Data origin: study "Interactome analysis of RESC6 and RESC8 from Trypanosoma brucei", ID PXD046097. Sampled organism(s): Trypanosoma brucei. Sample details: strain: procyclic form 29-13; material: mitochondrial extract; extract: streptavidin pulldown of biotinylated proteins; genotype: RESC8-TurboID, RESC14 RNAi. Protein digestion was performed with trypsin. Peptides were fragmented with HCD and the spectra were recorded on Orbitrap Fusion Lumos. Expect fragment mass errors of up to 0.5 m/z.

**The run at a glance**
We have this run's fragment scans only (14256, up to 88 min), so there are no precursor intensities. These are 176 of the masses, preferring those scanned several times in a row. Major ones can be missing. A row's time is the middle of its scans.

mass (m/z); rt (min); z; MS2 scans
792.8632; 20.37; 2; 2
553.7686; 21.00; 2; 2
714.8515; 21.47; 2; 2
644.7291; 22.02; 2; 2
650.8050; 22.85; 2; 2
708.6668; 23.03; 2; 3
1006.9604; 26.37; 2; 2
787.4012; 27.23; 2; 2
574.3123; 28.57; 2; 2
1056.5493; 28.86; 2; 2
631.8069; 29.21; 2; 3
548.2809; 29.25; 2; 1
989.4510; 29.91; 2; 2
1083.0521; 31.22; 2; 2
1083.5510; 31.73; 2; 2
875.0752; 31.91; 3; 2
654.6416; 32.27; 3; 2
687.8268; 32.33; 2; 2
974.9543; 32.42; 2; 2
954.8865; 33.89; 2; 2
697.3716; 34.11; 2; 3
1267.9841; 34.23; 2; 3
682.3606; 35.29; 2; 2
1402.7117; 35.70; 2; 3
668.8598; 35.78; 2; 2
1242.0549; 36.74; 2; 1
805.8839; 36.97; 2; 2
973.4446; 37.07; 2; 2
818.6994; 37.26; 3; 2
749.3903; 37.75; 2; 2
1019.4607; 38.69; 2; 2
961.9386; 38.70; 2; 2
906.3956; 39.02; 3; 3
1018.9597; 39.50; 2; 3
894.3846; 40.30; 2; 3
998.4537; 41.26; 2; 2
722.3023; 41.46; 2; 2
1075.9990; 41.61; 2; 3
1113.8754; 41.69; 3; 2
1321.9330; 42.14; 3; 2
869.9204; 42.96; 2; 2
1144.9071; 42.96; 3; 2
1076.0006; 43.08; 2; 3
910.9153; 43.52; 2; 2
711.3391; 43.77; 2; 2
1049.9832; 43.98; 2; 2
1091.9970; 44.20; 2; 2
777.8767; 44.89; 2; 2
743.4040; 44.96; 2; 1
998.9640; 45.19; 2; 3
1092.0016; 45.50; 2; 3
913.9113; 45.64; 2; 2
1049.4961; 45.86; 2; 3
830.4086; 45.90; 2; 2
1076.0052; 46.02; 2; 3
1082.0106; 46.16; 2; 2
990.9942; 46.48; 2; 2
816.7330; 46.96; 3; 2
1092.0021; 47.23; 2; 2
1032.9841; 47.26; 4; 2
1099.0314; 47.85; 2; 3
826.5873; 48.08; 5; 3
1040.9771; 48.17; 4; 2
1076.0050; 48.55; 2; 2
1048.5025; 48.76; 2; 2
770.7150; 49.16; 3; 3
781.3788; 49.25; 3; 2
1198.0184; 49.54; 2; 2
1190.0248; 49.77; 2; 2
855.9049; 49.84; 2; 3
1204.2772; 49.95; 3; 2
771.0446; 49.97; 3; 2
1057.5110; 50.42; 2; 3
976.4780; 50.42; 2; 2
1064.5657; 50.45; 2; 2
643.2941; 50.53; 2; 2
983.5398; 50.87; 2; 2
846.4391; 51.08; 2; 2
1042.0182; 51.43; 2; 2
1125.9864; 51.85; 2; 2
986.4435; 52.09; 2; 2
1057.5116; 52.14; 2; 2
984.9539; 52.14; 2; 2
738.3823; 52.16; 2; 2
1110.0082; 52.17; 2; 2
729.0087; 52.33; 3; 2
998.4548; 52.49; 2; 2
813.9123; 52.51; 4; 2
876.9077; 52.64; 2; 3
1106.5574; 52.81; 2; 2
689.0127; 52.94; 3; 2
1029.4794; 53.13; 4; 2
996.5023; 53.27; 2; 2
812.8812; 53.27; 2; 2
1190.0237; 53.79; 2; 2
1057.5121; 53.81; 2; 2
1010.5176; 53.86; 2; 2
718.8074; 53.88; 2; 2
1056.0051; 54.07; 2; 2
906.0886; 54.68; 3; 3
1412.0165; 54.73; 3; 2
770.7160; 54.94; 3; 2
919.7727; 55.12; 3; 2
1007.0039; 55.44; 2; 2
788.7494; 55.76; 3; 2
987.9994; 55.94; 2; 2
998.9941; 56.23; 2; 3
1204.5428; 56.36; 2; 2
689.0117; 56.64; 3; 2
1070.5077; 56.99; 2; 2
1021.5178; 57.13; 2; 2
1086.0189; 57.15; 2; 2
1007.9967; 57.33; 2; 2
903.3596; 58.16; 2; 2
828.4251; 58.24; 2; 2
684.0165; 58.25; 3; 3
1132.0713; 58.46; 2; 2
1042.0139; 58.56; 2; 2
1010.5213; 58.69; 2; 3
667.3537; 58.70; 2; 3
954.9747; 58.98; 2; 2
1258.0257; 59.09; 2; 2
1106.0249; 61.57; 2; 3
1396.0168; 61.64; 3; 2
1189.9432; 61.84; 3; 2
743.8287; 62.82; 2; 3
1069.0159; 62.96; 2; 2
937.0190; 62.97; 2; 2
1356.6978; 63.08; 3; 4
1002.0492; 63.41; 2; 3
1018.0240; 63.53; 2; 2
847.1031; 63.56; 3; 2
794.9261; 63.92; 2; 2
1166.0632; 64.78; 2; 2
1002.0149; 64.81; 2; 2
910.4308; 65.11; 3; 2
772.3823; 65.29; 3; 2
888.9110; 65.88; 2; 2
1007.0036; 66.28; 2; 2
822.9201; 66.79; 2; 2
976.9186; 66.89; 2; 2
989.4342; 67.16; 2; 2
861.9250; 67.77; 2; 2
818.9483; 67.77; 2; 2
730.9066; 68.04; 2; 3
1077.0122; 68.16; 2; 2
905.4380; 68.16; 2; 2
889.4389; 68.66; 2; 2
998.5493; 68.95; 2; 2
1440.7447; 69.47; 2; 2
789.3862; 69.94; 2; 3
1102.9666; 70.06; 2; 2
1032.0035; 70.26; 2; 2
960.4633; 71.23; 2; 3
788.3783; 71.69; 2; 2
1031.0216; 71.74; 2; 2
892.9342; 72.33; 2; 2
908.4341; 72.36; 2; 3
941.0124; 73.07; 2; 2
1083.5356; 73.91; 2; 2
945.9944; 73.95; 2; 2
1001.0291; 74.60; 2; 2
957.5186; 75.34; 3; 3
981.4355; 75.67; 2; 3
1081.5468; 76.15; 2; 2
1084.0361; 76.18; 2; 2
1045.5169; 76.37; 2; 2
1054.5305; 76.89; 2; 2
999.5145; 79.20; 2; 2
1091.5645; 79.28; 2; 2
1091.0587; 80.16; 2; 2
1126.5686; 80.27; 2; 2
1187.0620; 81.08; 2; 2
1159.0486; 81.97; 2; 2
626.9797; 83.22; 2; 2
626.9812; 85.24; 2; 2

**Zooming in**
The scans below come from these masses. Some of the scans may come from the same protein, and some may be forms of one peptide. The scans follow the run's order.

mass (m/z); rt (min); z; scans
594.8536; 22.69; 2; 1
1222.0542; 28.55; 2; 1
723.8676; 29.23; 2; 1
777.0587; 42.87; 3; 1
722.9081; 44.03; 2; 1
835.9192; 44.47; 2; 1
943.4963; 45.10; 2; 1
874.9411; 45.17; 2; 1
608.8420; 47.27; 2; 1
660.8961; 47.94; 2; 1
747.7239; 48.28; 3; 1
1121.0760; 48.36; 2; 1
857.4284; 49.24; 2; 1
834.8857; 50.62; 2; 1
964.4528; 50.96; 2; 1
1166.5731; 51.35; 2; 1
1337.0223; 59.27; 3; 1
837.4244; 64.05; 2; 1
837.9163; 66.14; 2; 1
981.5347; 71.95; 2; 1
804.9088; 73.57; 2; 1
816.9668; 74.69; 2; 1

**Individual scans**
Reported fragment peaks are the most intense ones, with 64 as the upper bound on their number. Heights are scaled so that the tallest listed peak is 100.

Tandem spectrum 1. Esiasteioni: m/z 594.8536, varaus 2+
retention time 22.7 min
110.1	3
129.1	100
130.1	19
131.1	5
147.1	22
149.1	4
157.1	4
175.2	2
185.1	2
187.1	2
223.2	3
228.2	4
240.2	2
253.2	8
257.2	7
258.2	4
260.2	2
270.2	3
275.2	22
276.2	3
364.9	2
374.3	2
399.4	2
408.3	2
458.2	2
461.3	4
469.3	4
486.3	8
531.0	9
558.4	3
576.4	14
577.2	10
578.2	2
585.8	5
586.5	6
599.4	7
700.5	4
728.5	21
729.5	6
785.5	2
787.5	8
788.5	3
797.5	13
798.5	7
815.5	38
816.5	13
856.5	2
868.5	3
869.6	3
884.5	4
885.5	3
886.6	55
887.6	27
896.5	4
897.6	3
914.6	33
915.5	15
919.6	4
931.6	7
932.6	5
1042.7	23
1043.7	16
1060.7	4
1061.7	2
Marked peaks: 129.1 -> y1-H2O; 147.1 -> y1; 253.2 -> b2-NH3; 257.2 -> y2-H2O; 270.2 -> b2; 275.2 -> y2; 374.3 -> y3; 461.3 -> y4; 469.3 -> b4-NH3; 486.3 -> b4; 599.4 -> b5; 700.5 -> a6; 728.5 -> b6; 729.5 -> b6 isotope; 787.5 -> a7; 797.5 -> b7-H2O; 815.5 -> b7; 816.5 -> b7 isotope; 886.6 -> a8; 896.5 -> b8-H2O; 914.6 -> b8; 915.5 -> b8 isotope; 919.6 -> y8; 1042.7 -> b9; 1043.7 -> b9 isotope
Sequence: LRSEIESVKK
Estimated confidence: very strong, 99%
Close rivals: none

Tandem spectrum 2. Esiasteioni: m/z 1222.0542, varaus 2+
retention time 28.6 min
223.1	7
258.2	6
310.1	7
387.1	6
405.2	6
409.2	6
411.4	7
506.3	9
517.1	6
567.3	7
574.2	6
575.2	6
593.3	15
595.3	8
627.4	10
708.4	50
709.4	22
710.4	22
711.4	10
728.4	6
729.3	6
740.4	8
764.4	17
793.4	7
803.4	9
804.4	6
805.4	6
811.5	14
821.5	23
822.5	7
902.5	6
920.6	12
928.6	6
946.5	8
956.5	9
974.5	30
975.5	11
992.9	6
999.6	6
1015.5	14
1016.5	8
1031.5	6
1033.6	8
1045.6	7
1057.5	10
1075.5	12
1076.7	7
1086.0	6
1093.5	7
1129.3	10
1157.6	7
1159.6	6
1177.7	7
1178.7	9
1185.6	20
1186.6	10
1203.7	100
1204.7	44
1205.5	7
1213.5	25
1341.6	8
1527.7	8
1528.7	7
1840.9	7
Marked peaks: 258.2 -> y2-H2O; 387.1 -> y3-H2O; 405.2 -> y3; 506.3 -> y4; 593.3 -> y5; 740.4 -> y6; 764.4 -> y14++; 928.6 -> y8; 999.6 -> y9; 1129.3 -> y22++; 1178.7 -> y23++; 1185.6 -> y11; 1186.6 -> y11 isotope; 1341.6 -> y12; 1527.7 -> y14; 1528.7 -> y14 isotope; 1840.9 -> y17
Sequence: SVSGQGSPTDADRGEASTFSTEEK
Estimated confidence: very strong, 99%
Close rivals: none

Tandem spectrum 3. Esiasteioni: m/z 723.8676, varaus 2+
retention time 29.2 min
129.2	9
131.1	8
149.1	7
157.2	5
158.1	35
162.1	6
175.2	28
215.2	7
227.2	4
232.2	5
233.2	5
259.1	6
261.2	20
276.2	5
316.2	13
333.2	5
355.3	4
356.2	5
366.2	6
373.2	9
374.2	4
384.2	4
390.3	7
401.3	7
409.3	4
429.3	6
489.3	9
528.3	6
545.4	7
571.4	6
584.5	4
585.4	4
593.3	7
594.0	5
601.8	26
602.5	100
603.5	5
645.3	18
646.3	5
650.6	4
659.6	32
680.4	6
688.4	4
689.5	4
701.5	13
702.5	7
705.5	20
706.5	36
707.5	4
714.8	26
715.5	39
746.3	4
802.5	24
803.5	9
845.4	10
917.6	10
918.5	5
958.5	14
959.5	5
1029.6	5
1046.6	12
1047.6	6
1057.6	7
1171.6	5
Marked peaks: 157.2 -> y1-H2O; 158.1 -> y1-NH3; 175.2 -> y1; 227.2 -> b2-H2O; 259.1 -> y2-NH3; 276.2 -> y2; 373.2 -> a3 or y3-NH3; 384.2 -> b3-NH3; 390.3 -> y3; 401.3 -> b3; 489.3 -> y4; 584.5 -> y5-H2O; 585.4 -> y5-NH3; 601.8 -> y10++; 602.5 -> y5; 603.5 -> y5 isotope; 645.3 -> b5; 646.3 -> b5 isotope; 659.6 -> y11++; 701.5 -> y6; 702.5 -> y6 isotope; 714.8 -> parent-H2O++; 746.3 -> b6; 802.5 -> y7; 803.5 -> y7 isotope; 845.4 -> b7; 917.6 -> y8; 918.5 -> y8 isotope; 958.5 -> b8; 959.5 -> b8 isotope; 1046.6 -> y9; 1047.6 -> y9 isotope; 1057.6 -> b9; 1171.6 -> b10
Sequence: EDREDTVLVNTR
Estimated confidence: very strong, 99%
Close rivals: none

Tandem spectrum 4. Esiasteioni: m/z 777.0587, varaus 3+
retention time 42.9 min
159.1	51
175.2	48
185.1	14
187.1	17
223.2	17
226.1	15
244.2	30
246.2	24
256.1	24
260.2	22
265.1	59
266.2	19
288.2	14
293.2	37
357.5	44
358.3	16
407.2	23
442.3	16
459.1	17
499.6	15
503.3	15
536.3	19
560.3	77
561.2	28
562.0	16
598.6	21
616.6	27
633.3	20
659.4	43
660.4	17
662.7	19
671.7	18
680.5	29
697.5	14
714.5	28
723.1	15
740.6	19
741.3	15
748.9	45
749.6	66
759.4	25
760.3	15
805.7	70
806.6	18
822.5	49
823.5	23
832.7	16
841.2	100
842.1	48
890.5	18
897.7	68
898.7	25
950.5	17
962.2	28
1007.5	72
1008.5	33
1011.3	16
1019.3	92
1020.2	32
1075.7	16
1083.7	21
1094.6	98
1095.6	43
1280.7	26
Marked peaks: 175.2 -> y1; 265.1 -> a2; 293.2 -> b2; 407.2 -> b3; 536.3 -> b4; 616.6 -> y11++; 680.5 -> y12++; 697.5 -> y6-NH3; 714.5 -> y6; 723.1 -> y19+++; 748.9 -> y13++; 805.7 -> y14++; 841.2 -> y15++; 897.7 -> y16++; 962.2 -> y17++; 1019.3 -> y18++; 1083.7 -> y19++
Sequence: YENELALHQSVESDVNGLRR
Estimated confidence: very strong, 99%
Close rivals: none

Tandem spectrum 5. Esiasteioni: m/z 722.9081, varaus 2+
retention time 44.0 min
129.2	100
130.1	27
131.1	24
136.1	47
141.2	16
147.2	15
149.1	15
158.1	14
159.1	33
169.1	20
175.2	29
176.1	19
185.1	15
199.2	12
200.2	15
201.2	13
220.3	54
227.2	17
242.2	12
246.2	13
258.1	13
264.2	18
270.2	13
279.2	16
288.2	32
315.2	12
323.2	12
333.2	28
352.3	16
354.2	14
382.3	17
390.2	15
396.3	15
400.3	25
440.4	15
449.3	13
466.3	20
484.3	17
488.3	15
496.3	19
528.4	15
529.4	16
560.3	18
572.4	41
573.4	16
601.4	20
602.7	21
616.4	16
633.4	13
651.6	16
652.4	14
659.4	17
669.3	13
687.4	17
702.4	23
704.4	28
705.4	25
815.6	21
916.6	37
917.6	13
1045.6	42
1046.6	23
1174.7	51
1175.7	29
Marked peaks: 158.1 -> y1-NH3; 175.2 -> y1; 270.2 -> y2-H2O; 288.2 -> y2; 382.3 -> b4-H2O; 400.3 -> b4; 488.3 -> y4; 529.4 -> b5; 601.4 -> y5; 687.4 -> y12++; 702.4 -> y6; 815.6 -> y7; 916.6 -> y8; 917.6 -> y8 isotope; 1045.6 -> y9; 1046.6 -> y9 isotope; 1174.7 -> y10; 1175.7 -> y10 isotope
Sequence: AAKEETLTLAELR
Estimated confidence: very strong, 99%
Close rivals: none

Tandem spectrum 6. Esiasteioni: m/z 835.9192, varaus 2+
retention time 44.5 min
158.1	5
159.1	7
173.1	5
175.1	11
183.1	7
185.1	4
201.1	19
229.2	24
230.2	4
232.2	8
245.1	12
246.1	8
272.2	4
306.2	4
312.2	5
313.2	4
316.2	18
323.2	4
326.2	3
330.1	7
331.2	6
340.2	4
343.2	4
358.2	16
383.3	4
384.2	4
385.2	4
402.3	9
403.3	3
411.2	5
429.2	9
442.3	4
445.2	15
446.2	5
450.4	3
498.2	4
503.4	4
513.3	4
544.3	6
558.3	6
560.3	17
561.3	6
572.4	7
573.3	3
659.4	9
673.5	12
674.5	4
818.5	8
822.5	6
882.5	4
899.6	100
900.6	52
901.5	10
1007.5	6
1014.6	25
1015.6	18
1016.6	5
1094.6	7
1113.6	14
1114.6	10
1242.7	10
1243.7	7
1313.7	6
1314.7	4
Marked peaks: 158.1 -> y1-NH3; 175.1 -> y1; 201.1 -> a2; 229.2 -> b2; 232.2 -> y2; 330.1 -> a3; 331.2 -> y3; 340.2 -> b3-H2O; 358.2 -> b3; 385.2 -> y4-NH3; 402.3 -> y4; 411.2 -> b4-H2O; 429.2 -> b4; 450.4 -> y9++; 558.3 -> b5; 572.4 -> y6; 573.3 -> y6 isotope; 673.5 -> y7; 674.5 -> y7 isotope; 882.5 -> y9-NH3; 899.6 -> y9; 900.6 -> y9 isotope; 1014.6 -> y10; 1015.6 -> y10 isotope; 1113.6 -> y11; 1114.6 -> y11 isotope; 1242.7 -> y12; 1243.7 -> y12 isotope; 1313.7 -> y13; 1314.7 -> y13 isotope
Sequence: IDEAEVDPETGIAVGR
Estimated confidence: very strong, 99%
Close rivals: none

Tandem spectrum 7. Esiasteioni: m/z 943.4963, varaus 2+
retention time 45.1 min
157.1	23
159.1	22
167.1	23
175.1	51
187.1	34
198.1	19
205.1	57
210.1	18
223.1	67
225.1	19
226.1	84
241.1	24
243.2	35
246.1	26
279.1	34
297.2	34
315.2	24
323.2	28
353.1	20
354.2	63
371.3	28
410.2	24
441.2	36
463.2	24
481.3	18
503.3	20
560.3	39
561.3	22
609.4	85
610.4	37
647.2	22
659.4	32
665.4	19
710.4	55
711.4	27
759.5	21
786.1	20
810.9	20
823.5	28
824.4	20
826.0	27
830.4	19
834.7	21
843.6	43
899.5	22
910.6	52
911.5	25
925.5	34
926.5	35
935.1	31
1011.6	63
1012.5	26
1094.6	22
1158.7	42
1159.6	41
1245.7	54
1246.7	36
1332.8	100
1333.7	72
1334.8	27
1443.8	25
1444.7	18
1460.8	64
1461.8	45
Marked peaks: 157.1 -> y1-H2O; 175.1 -> y1; 609.4 -> y5; 610.4 -> y5 isotope; 710.4 -> y6; 786.1 -> y14-H2O++; 823.5 -> y7; 834.7 -> y15-H2O++; 843.6 -> y15++; 910.6 -> y8; 911.5 -> y8 isotope; 1011.6 -> y9; 1012.5 -> y9 isotope; 1158.7 -> y10; 1245.7 -> y11; 1246.7 -> y11 isotope; 1332.8 -> y12; 1333.7 -> y12 isotope; 1443.8 -> b14-H2O or y13-NH3; 1460.8 -> y13
Sequence: LSPQQSSFTSLTPSHLR
Estimated confidence: very strong, 99%
Close rivals: none

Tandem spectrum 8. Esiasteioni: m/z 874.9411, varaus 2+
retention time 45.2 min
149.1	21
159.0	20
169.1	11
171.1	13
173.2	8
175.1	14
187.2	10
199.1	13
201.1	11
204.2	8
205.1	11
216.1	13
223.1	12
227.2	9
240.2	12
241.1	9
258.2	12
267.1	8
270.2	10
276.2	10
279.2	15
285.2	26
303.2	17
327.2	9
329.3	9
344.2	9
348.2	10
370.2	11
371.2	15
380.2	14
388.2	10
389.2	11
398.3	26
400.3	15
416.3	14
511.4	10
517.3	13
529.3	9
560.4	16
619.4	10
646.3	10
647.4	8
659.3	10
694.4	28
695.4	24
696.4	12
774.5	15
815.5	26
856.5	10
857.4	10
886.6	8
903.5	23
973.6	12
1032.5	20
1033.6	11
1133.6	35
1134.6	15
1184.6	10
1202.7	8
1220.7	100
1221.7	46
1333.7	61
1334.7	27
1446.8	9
Marked peaks: 159.0 -> b2; 175.1 -> y1; 216.1 -> b3; 258.2 -> y2-H2O; 276.2 -> y2; 285.2 -> b4-H2O; 303.2 -> b4; 371.2 -> y3-H2O; 388.2 -> a5; 389.2 -> y3; 398.3 -> b5-H2O; 416.3 -> b5; 511.4 -> b6-H2O; 517.3 -> y4; 529.3 -> b6; 646.3 -> y5; 774.5 -> y6; 903.5 -> y7; 1032.5 -> y8; 1033.6 -> y8 isotope; 1133.6 -> y9; 1134.6 -> y9 isotope; 1202.7 -> y10-H2O; 1220.7 -> y10; 1221.7 -> y10 isotope; 1333.7 -> y11; 1334.7 -> y11 isotope; 1446.8 -> y12
Sequence: SAGSLLSTEEQEQLTR
Estimated confidence: very strong, 99%
Close rivals: none

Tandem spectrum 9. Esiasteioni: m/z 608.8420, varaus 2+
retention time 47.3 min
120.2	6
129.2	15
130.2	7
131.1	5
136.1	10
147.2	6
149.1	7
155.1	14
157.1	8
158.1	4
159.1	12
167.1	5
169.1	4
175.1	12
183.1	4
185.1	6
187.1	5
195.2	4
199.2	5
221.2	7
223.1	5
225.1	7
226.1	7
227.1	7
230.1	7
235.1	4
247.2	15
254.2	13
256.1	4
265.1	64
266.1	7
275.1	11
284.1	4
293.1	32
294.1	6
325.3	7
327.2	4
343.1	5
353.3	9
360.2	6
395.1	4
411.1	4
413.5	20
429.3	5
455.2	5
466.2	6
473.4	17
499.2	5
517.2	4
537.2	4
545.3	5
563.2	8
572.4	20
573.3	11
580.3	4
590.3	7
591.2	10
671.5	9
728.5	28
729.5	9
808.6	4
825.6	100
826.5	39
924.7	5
Marked peaks: 136.1 -> imm Y; 157.1 -> y1-H2O; 175.1 -> y1; 265.1 -> a2; 275.1 -> b2-H2O; 293.1 -> b2; 343.1 -> y3-NH3; 360.2 -> y3; 413.5 -> y8++; 473.4 -> y4; 572.4 -> y5; 671.5 -> y6; 728.5 -> y7; 729.5 -> y7 isotope; 808.6 -> y8-NH3; 825.6 -> y8; 826.5 -> y8 isotope; 924.7 -> y9
Sequence: EYVPGVVLNAR
Estimated confidence: very strong, 99%
Close rivals: none

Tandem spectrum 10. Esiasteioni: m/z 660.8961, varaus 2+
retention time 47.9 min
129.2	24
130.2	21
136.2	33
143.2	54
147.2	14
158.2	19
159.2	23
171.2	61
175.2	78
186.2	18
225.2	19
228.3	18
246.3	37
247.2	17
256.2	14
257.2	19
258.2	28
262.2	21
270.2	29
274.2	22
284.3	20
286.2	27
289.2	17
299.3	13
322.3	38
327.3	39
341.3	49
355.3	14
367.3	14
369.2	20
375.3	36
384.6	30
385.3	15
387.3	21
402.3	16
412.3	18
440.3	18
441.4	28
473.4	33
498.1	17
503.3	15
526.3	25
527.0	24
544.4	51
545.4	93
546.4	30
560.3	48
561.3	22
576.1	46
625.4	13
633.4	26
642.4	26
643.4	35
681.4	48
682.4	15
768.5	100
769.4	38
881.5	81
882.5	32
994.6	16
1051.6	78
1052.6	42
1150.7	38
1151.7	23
Marked peaks: 143.2 -> a2; 158.2 -> y1-NH3; 171.2 -> b2; 175.2 -> y1; 270.2 -> b3; 289.2 -> y3; 299.3 -> a4; 327.3 -> b4; 341.3 -> y7++; 402.3 -> y4; 412.3 -> a5; 440.3 -> b5; 441.4 -> y9++; 473.4 -> y5; 498.1 -> y10++; 526.3 -> y6-H2O or y11++; 544.4 -> y6; 545.4 -> b12++; 576.1 -> y12++; 625.4 -> y13++; 681.4 -> y7; 682.4 -> y7 isotope; 768.5 -> y8; 769.4 -> y8 isotope; 881.5 -> y9; 882.5 -> y9 isotope; 994.6 -> y10; 1051.6 -> y11; 1052.6 -> y11 isotope; 1150.7 -> y12; 1151.7 -> y12 isotope
Sequence: AVVGLLSHAALGGR
Estimated confidence: very strong, 99%
Close rivals: none

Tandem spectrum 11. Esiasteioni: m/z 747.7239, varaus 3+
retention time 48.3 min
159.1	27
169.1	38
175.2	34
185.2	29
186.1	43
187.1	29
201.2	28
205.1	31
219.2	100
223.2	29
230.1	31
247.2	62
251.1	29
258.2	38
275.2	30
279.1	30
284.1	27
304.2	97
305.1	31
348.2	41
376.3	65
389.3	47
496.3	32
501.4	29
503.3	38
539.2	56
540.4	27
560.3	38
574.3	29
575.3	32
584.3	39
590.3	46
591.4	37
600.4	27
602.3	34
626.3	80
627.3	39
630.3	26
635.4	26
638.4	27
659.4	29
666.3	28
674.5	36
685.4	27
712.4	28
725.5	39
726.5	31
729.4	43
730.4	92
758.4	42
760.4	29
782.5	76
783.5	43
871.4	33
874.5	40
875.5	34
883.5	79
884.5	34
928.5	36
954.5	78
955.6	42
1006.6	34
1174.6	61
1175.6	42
Marked peaks: 219.2 -> a2; 247.2 -> b2; 275.2 -> y2; 304.2 -> b3; 376.3 -> y3; 539.2 -> y4; 626.3 -> y5; 627.3 -> y5 isotope; 630.3 -> b7-H2O; 635.4 -> b13-H2O++; 725.5 -> y6; 730.4 -> b15++; 782.5 -> y7; 783.5 -> y7 isotope; 883.5 -> y8; 884.5 -> y8 isotope; 954.5 -> y9; 955.6 -> y9 isotope; 1006.6 -> b10; 1174.6 -> b12; 1175.6 -> b12 isotope
Sequence: VFGISSGKDDPAIATGVSYTQK
Estimated confidence: very strong, 99%
Close rivals: none

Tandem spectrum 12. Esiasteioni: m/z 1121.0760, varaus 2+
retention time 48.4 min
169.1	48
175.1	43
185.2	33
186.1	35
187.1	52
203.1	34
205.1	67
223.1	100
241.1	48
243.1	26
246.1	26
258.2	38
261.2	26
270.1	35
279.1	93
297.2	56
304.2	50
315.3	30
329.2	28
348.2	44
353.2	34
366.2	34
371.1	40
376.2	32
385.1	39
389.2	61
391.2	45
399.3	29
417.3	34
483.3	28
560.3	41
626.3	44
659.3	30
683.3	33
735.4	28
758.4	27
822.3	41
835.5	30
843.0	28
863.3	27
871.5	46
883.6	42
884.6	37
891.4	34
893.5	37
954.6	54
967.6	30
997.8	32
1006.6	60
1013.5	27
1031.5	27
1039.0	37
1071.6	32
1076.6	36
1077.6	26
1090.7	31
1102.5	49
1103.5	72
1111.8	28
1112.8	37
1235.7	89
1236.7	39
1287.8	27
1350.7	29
The same neutral mass as scan 11, at another charge and at about the same time. Shared peaks include scan 11's b3, b10, y3, y5, y8 and y9.
Marked peaks: 304.2 -> b3; 376.2 -> y3; 399.3 -> b4-H2O; 417.3 -> b4; 626.3 -> y5; 758.4 -> b8-H2O; 843.0 -> b18-H2O++; 883.6 -> y8; 891.4 -> b9; 954.6 -> y9; 1006.6 -> b10; 1071.6 -> y21++; 1103.5 -> b11; 1235.7 -> y12; 1236.7 -> y12 isotope; 1287.8 -> b13; 1350.7 -> y13
Sequence: VFGISSGKDDPAIATGVSYTQK
Estimated confidence: very strong, 99%
Close rivals: none

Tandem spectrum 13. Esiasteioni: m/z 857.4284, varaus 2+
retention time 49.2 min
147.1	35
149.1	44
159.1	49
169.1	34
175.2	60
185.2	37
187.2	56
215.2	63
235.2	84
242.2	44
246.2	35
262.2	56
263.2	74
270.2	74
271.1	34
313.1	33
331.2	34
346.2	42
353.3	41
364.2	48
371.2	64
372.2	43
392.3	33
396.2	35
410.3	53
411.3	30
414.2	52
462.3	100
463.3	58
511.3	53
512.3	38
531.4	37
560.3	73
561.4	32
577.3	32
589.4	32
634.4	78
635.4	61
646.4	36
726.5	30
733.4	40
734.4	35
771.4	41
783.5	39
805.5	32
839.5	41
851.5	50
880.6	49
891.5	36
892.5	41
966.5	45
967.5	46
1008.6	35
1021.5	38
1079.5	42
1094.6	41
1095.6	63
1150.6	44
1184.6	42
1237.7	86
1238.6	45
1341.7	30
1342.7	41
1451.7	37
Marked peaks: 147.1 -> y1; 235.2 -> a2; 263.2 -> b2; 346.2 -> b3-H2O; 364.2 -> b3; 589.4 -> y5; 726.5 -> y13++; 851.5 -> y7; 966.5 -> y8; 1079.5 -> y9; 1150.6 -> y10; 1237.7 -> y11; 1238.6 -> y11 isotope; 1451.7 -> y13
Sequence: YVTLSAIDFDRDGNK
Estimated confidence: very strong, 99%
Close rivals: none

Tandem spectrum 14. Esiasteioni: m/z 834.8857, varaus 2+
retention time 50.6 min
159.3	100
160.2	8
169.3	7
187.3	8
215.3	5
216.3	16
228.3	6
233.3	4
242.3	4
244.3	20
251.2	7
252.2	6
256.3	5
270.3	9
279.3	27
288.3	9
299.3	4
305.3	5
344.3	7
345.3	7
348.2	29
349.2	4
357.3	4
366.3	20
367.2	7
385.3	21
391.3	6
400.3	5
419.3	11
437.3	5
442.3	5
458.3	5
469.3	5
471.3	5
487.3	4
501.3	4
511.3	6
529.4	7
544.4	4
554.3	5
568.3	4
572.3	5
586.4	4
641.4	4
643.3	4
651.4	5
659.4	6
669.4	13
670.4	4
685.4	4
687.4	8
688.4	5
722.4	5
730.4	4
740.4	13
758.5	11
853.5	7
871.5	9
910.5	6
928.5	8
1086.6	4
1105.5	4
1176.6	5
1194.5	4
Marked peaks: -
Sequence: not identified

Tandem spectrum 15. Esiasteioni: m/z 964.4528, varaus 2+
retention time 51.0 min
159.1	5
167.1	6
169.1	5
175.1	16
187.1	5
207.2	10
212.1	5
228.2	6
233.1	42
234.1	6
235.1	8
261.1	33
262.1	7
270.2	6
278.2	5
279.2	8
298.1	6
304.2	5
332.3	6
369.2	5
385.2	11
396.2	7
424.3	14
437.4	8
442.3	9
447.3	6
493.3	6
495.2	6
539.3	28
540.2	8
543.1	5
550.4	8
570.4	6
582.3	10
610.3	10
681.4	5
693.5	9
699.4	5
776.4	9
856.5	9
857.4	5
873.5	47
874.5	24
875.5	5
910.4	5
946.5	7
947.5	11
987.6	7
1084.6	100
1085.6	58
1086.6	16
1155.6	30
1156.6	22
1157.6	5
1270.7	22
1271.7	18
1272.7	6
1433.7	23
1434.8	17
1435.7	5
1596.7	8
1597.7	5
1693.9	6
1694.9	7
Marked peaks: 175.1 -> y1; 207.2 -> a2; 235.1 -> b2; 332.3 -> b3; 385.2 -> y3-H2O; 495.2 -> b4; 550.4 -> y4; 776.4 -> y6; 856.5 -> y7-NH3; 857.4 -> y7-NH3 isotope; 873.5 -> y7; 874.5 -> y7 isotope; 987.6 -> y8; 1084.6 -> y9; 1085.6 -> y9 isotope; 1155.6 -> y10; 1156.6 -> y10 isotope; 1270.7 -> y11; 1271.7 -> y11 isotope; 1433.7 -> y12; 1434.8 -> y12 isotope; 1693.9 -> y14; 1694.9 -> y14 isotope
Sequence: AYPYYDAPNPPEFVER
Estimated confidence: very strong, 99%
Close rivals: none

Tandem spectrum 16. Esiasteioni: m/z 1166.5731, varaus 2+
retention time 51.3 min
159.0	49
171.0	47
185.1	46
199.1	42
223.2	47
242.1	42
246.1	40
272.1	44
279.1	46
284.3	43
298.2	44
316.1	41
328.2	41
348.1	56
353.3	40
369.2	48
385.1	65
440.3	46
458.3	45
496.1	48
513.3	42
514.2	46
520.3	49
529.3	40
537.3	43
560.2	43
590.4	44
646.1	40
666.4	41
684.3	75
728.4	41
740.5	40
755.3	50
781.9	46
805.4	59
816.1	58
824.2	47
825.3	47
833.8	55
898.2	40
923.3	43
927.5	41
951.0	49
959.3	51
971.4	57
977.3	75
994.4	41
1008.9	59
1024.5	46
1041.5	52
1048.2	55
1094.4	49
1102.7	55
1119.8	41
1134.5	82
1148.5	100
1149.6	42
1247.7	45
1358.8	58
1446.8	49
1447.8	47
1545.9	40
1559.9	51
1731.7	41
Marked peaks: 284.3 -> y2; 298.2 -> b3-H2O; 316.1 -> b3; 385.1 -> y3; 496.1 -> b5-H2O; 513.3 -> y4; 514.2 -> b5; 684.3 -> b7-H2O; 755.3 -> b8-H2O; 816.1 -> y14++; 971.4 -> y8; 1008.9 -> y18++; 1134.5 -> y9; 1247.7 -> y10; 1446.8 -> y12; 1447.8 -> y12 isotope; 1559.9 -> y13; 1731.7 -> y15
Sequence: [+42.0106]-SADPTSTALAQLYVDEDKTHK
Estimated confidence: very strong, 99%
Close rivals: none

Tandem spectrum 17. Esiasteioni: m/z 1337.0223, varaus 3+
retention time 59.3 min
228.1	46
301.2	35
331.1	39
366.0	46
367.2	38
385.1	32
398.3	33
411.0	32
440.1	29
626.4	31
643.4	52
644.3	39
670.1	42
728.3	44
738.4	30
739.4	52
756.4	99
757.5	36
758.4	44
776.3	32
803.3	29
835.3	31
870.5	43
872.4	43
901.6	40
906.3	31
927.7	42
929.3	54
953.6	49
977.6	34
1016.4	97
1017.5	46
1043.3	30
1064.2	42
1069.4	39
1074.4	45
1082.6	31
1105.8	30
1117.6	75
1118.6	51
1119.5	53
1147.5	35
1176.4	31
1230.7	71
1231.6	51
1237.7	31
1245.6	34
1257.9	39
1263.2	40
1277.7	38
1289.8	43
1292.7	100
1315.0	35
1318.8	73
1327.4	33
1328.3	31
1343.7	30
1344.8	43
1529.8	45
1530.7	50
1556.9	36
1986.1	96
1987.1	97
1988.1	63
Marked peaks: -
Sequence: no confident match

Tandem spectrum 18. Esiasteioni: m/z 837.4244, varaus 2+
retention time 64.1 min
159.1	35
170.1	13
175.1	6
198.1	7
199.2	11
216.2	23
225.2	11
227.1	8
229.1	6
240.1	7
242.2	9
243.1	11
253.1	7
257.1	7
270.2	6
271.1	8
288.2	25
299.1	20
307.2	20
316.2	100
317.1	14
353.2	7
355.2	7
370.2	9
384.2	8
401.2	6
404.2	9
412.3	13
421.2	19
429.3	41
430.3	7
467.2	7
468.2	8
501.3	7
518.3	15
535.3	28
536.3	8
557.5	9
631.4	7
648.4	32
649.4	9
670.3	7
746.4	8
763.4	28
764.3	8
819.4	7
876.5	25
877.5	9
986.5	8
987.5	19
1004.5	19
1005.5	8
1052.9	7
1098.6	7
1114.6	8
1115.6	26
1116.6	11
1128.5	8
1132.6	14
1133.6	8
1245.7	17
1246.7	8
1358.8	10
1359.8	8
Marked peaks: 288.2 -> a2; 299.1 -> b2-NH3; 307.2 -> y2; 316.2 -> b2; 401.2 -> a3; 404.2 -> y3-NH3; 412.3 -> b3-NH3; 421.2 -> y3; 429.3 -> b3; 430.3 -> b3 isotope; 518.3 -> y4-NH3; 535.3 -> y4; 536.3 -> y4 isotope; 631.4 -> y5-NH3; 648.4 -> y5; 649.4 -> y5 isotope; 670.3 -> b5; 746.4 -> y6-NH3; 763.4 -> y6; 764.3 -> y6 isotope; 876.5 -> y7; 877.5 -> y7 isotope; 986.5 -> y8-H2O; 987.5 -> y8-NH3; 1004.5 -> y8; 1005.5 -> y8 isotope; 1114.6 -> y9-H2O; 1115.6 -> y9-NH3; 1116.6 -> y9-NH3 isotope; 1132.6 -> y9; 1133.6 -> y9 isotope; 1245.7 -> y10; 1246.7 -> y10 isotope; 1358.8 -> y11; 1359.8 -> y11 isotope
Sequence: WELLQQLDLNNC[+57.0215]K
Estimated confidence: very strong, 99%
Close rivals: none

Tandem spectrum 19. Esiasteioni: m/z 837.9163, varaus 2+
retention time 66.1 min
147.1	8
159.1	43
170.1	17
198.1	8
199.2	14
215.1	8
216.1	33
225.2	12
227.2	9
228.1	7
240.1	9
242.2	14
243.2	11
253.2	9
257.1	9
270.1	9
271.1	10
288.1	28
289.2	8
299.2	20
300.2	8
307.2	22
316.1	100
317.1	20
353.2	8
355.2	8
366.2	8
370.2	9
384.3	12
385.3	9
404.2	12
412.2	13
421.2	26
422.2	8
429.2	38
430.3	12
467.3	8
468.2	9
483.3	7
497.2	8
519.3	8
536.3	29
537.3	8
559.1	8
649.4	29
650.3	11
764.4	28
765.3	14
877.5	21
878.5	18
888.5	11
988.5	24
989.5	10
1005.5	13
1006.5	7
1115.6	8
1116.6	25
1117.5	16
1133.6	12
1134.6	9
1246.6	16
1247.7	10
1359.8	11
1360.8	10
Compared with scan 18, the neutral mass is about 0.98 Da heavier. Shared peaks include scan 18's b2, b3, y2 and y3.
Marked peaks: 147.1 -> y1; 288.1 -> a2; 299.2 -> b2-NH3; 307.2 -> y2; 316.1 -> b2; 404.2 -> y3-NH3; 421.2 -> y3; 422.2 -> y3 isotope; 429.2 -> b3; 430.3 -> b3 isotope; 519.3 -> y4-NH3; 536.3 -> y4; 537.3 -> y4 isotope; 649.4 -> y5; 650.3 -> y5 isotope; 764.4 -> y6; 765.3 -> y6 isotope; 877.5 -> y7; 988.5 -> y8-NH3; 989.5 -> y8-NH3 isotope; 1005.5 -> y8; 1006.5 -> y8 isotope; 1115.6 -> y9-H2O; 1116.6 -> y9-NH3; 1117.5 -> y9-NH3 isotope; 1133.6 -> y9; 1134.6 -> y9 isotope; 1246.6 -> y10; 1247.7 -> y10 isotope; 1359.8 -> y11; 1360.8 -> y11 isotope
Sequence: WELLQQLDLN[+0.9840]NC[+57.0215]K
Estimated confidence: weak, 60%
Close rivals: WELLQQLDLNN[+0.9840]C[+57.0215]K [very weak, 35%]

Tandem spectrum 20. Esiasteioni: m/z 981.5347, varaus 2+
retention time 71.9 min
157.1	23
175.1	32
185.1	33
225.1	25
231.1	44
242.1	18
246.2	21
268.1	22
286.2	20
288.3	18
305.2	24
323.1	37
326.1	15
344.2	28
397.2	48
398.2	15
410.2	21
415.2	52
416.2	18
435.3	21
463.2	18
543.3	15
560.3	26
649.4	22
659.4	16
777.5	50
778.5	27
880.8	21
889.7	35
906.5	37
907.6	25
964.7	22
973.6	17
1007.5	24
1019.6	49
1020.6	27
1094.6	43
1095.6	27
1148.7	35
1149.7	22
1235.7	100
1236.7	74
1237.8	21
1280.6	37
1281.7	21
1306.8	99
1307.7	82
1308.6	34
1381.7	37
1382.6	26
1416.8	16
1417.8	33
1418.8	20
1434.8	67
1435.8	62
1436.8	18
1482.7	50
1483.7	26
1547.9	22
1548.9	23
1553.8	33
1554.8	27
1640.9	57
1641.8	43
Marked peaks: 157.1 -> y1-H2O or a2; 175.1 -> y1; 185.1 -> b2; 268.1 -> b3-H2O; 286.2 -> b3; 288.3 -> y2; 397.2 -> b4-H2O; 398.2 -> b4-H2O isotope; 415.2 -> b4; 416.2 -> b4 isotope; 435.3 -> y3; 649.4 -> y5; 777.5 -> y7; 778.5 -> y7 isotope; 889.7 -> y16++; 906.5 -> y8; 907.6 -> y8 isotope; 1019.6 -> y9; 1020.6 -> y9 isotope; 1148.7 -> y10; 1149.7 -> y10 isotope; 1235.7 -> y11; 1236.7 -> y11 isotope; 1306.8 -> y12; 1307.7 -> y12 isotope; 1416.8 -> y13-H2O; 1417.8 -> y13-NH3; 1418.8 -> y13-NH3 isotope; 1434.8 -> y13; 1435.8 -> y13 isotope; 1547.9 -> y14; 1548.9 -> y14 isotope
Sequence: AITELQASELEGATLFLR
Estimated confidence: very strong, 99%
Close rivals: none

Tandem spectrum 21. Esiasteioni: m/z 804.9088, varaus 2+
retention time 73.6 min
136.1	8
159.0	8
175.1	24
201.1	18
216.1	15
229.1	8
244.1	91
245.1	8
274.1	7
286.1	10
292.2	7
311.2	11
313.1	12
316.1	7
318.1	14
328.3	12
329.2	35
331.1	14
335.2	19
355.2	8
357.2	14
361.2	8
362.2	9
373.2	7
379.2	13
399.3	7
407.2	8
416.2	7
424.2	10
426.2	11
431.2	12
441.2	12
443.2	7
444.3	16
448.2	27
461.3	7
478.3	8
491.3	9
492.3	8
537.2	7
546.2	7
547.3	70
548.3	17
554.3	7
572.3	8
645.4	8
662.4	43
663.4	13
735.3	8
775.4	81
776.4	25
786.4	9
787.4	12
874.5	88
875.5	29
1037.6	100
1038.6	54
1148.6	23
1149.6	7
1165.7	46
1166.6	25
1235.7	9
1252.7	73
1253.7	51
Marked peaks: 136.1 -> imm Y; 175.1 -> y1; 216.1 -> a3; 244.1 -> b3; 318.1 -> y2-NH3; 329.2 -> a4; 335.2 -> y2; 357.2 -> b4; 416.2 -> a5; 426.2 -> b5-H2O; 431.2 -> y3-NH3; 444.3 -> b5; 448.2 -> y3; 547.3 -> y4; 548.3 -> y4 isotope; 554.3 -> b6-H2O; 572.3 -> b6; 645.4 -> y5-NH3; 662.4 -> y5; 663.4 -> y5 isotope; 735.3 -> b7; 775.4 -> y6; 776.4 -> y6 isotope; 874.5 -> y7; 875.5 -> y7 isotope; 1037.6 -> y8; 1038.6 -> y8 isotope; 1148.6 -> y9-NH3; 1149.6 -> y9-NH3 isotope; 1165.7 -> y9; 1166.6 -> y9 isotope; 1235.7 -> y10-NH3; 1252.7 -> y10; 1253.7 -> y10 isotope
Sequence: AGDLSQYVIDVLC[+57.0215]R
Estimated confidence: very strong, 99%
Close rivals: none

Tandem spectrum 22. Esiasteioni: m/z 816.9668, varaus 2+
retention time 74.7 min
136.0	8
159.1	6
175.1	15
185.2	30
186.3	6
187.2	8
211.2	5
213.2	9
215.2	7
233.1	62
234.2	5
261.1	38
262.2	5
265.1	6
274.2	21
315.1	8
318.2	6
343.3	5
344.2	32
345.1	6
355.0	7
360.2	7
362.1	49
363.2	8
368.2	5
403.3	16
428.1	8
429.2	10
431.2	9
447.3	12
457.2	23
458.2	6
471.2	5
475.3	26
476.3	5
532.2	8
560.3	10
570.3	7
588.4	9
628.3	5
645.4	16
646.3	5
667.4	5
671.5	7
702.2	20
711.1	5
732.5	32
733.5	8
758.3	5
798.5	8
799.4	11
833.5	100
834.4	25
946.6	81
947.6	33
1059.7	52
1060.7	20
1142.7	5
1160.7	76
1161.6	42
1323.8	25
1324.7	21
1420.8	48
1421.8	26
Marked peaks: 136.0 -> imm Y; 175.1 -> y1; 185.2 -> a2; 213.2 -> b2; 274.2 -> y2; 403.3 -> y3; 532.2 -> y4; 628.3 -> y5-NH3; 645.4 -> y5; 646.3 -> y5 isotope; 711.1 -> y12++; 732.5 -> y6; 733.5 -> y6 isotope; 833.5 -> y7; 834.4 -> y7 isotope; 946.6 -> y8; 947.6 -> y8 isotope; 1059.7 -> y9; 1060.7 -> y9 isotope; 1142.7 -> y10-H2O; 1160.7 -> y10; 1161.6 -> y10 isotope; 1323.8 -> y11; 1324.7 -> y11 isotope; 1420.8 -> y12; 1421.8 -> y12 isotope
Sequence: LVPYTLITSLEEVR
Estimated confidence: very strong, 99%
Close rivals: none

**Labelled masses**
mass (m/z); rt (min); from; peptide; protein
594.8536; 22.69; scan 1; LRSEIESVKK; -
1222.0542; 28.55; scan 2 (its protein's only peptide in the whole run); SVSGQGSPTDADRGEASTFSTEEK; Tb08.10J17.450 (rests on one peptide)
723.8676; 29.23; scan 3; EDREDTVLVNTR; RNA-binding protein, putative (Q389P7)
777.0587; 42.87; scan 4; YENELALHQSVESDVNGLRR; -
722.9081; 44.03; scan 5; AAKEETLTLAELR; Tb07.28B13.550
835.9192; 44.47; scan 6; IDEAEVDPETGIAVGR; Tb08.28F14.630
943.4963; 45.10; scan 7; LSPQQSSFTSLTPSHLR; Tb07.27E10.570
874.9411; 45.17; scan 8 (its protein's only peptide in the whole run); SAGSLLSTEEQEQLTR; peptide chain release factor N(5)-glutamine methyltransferase (Q389Z0) (rests on one peptide)
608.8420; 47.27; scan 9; EYVPGVVLNAR; Tb08.5H5.370
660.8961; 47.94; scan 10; AVVGLLSHAALGGR; LicD/FKTN/FKRP nucleotidyltransferase domain-containing protein (Q381Y0)
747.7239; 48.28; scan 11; VFGISSGKDDPAIATGVSYTQK; Choline dehydrogenase, putative (Q38CJ1)
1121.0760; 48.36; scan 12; VFGISSGKDDPAIATGVSYTQK; Choline dehydrogenase, putative (Q38CJ1)
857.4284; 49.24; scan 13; YVTLSAIDFDRDGNK; Tb08.5H5.370
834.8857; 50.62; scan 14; no label; -
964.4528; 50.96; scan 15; AYPYYDAPNPPEFVER; Tb08.5H5.370
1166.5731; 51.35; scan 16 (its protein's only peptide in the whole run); [+42.0106]-SADPTSTALAQLYVDEDKTHK; Uncharacterized protein (Q381U7) (rests on one peptide)
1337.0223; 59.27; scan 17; no label; -
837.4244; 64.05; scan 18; WELLQQLDLNNC[+57.0215]K; -
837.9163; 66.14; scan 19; WELLQQLDLN[+0.9840]NC[+57.0215]K (site uncertain); -
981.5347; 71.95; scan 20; AITELQASELEGATLFLR; RNA-binding protein, putative (Q389P7)
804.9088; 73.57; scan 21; AGDLSQYVIDVLC[+57.0215]R; Tb07.27E10.570
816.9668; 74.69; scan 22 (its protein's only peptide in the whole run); LVPYTLITSLEEVR; DNA ligase, putative (Q384Z5) (rests on one peptide)

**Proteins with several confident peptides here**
- Scans 3 and 20: 2 peptides of RNA-binding protein, putative (Tb10.406.0050, Q389P7). These scans cover residues 242-271 of its 320 residues.
- Scans 7 and 21: 2 peptides of Uncharacterized protein (Tb07.27E10.570, Q57ZG1). These scans cover residues 33-49 and 544-557 of its 2068 residues.
- Scans 9, 13 and 15: 3 peptides of Uncharacterized protein (Tb08.5H5.370, Q57UK0). These scans cover residues 45-55, 129-143 and 208-223 of its 257 residues.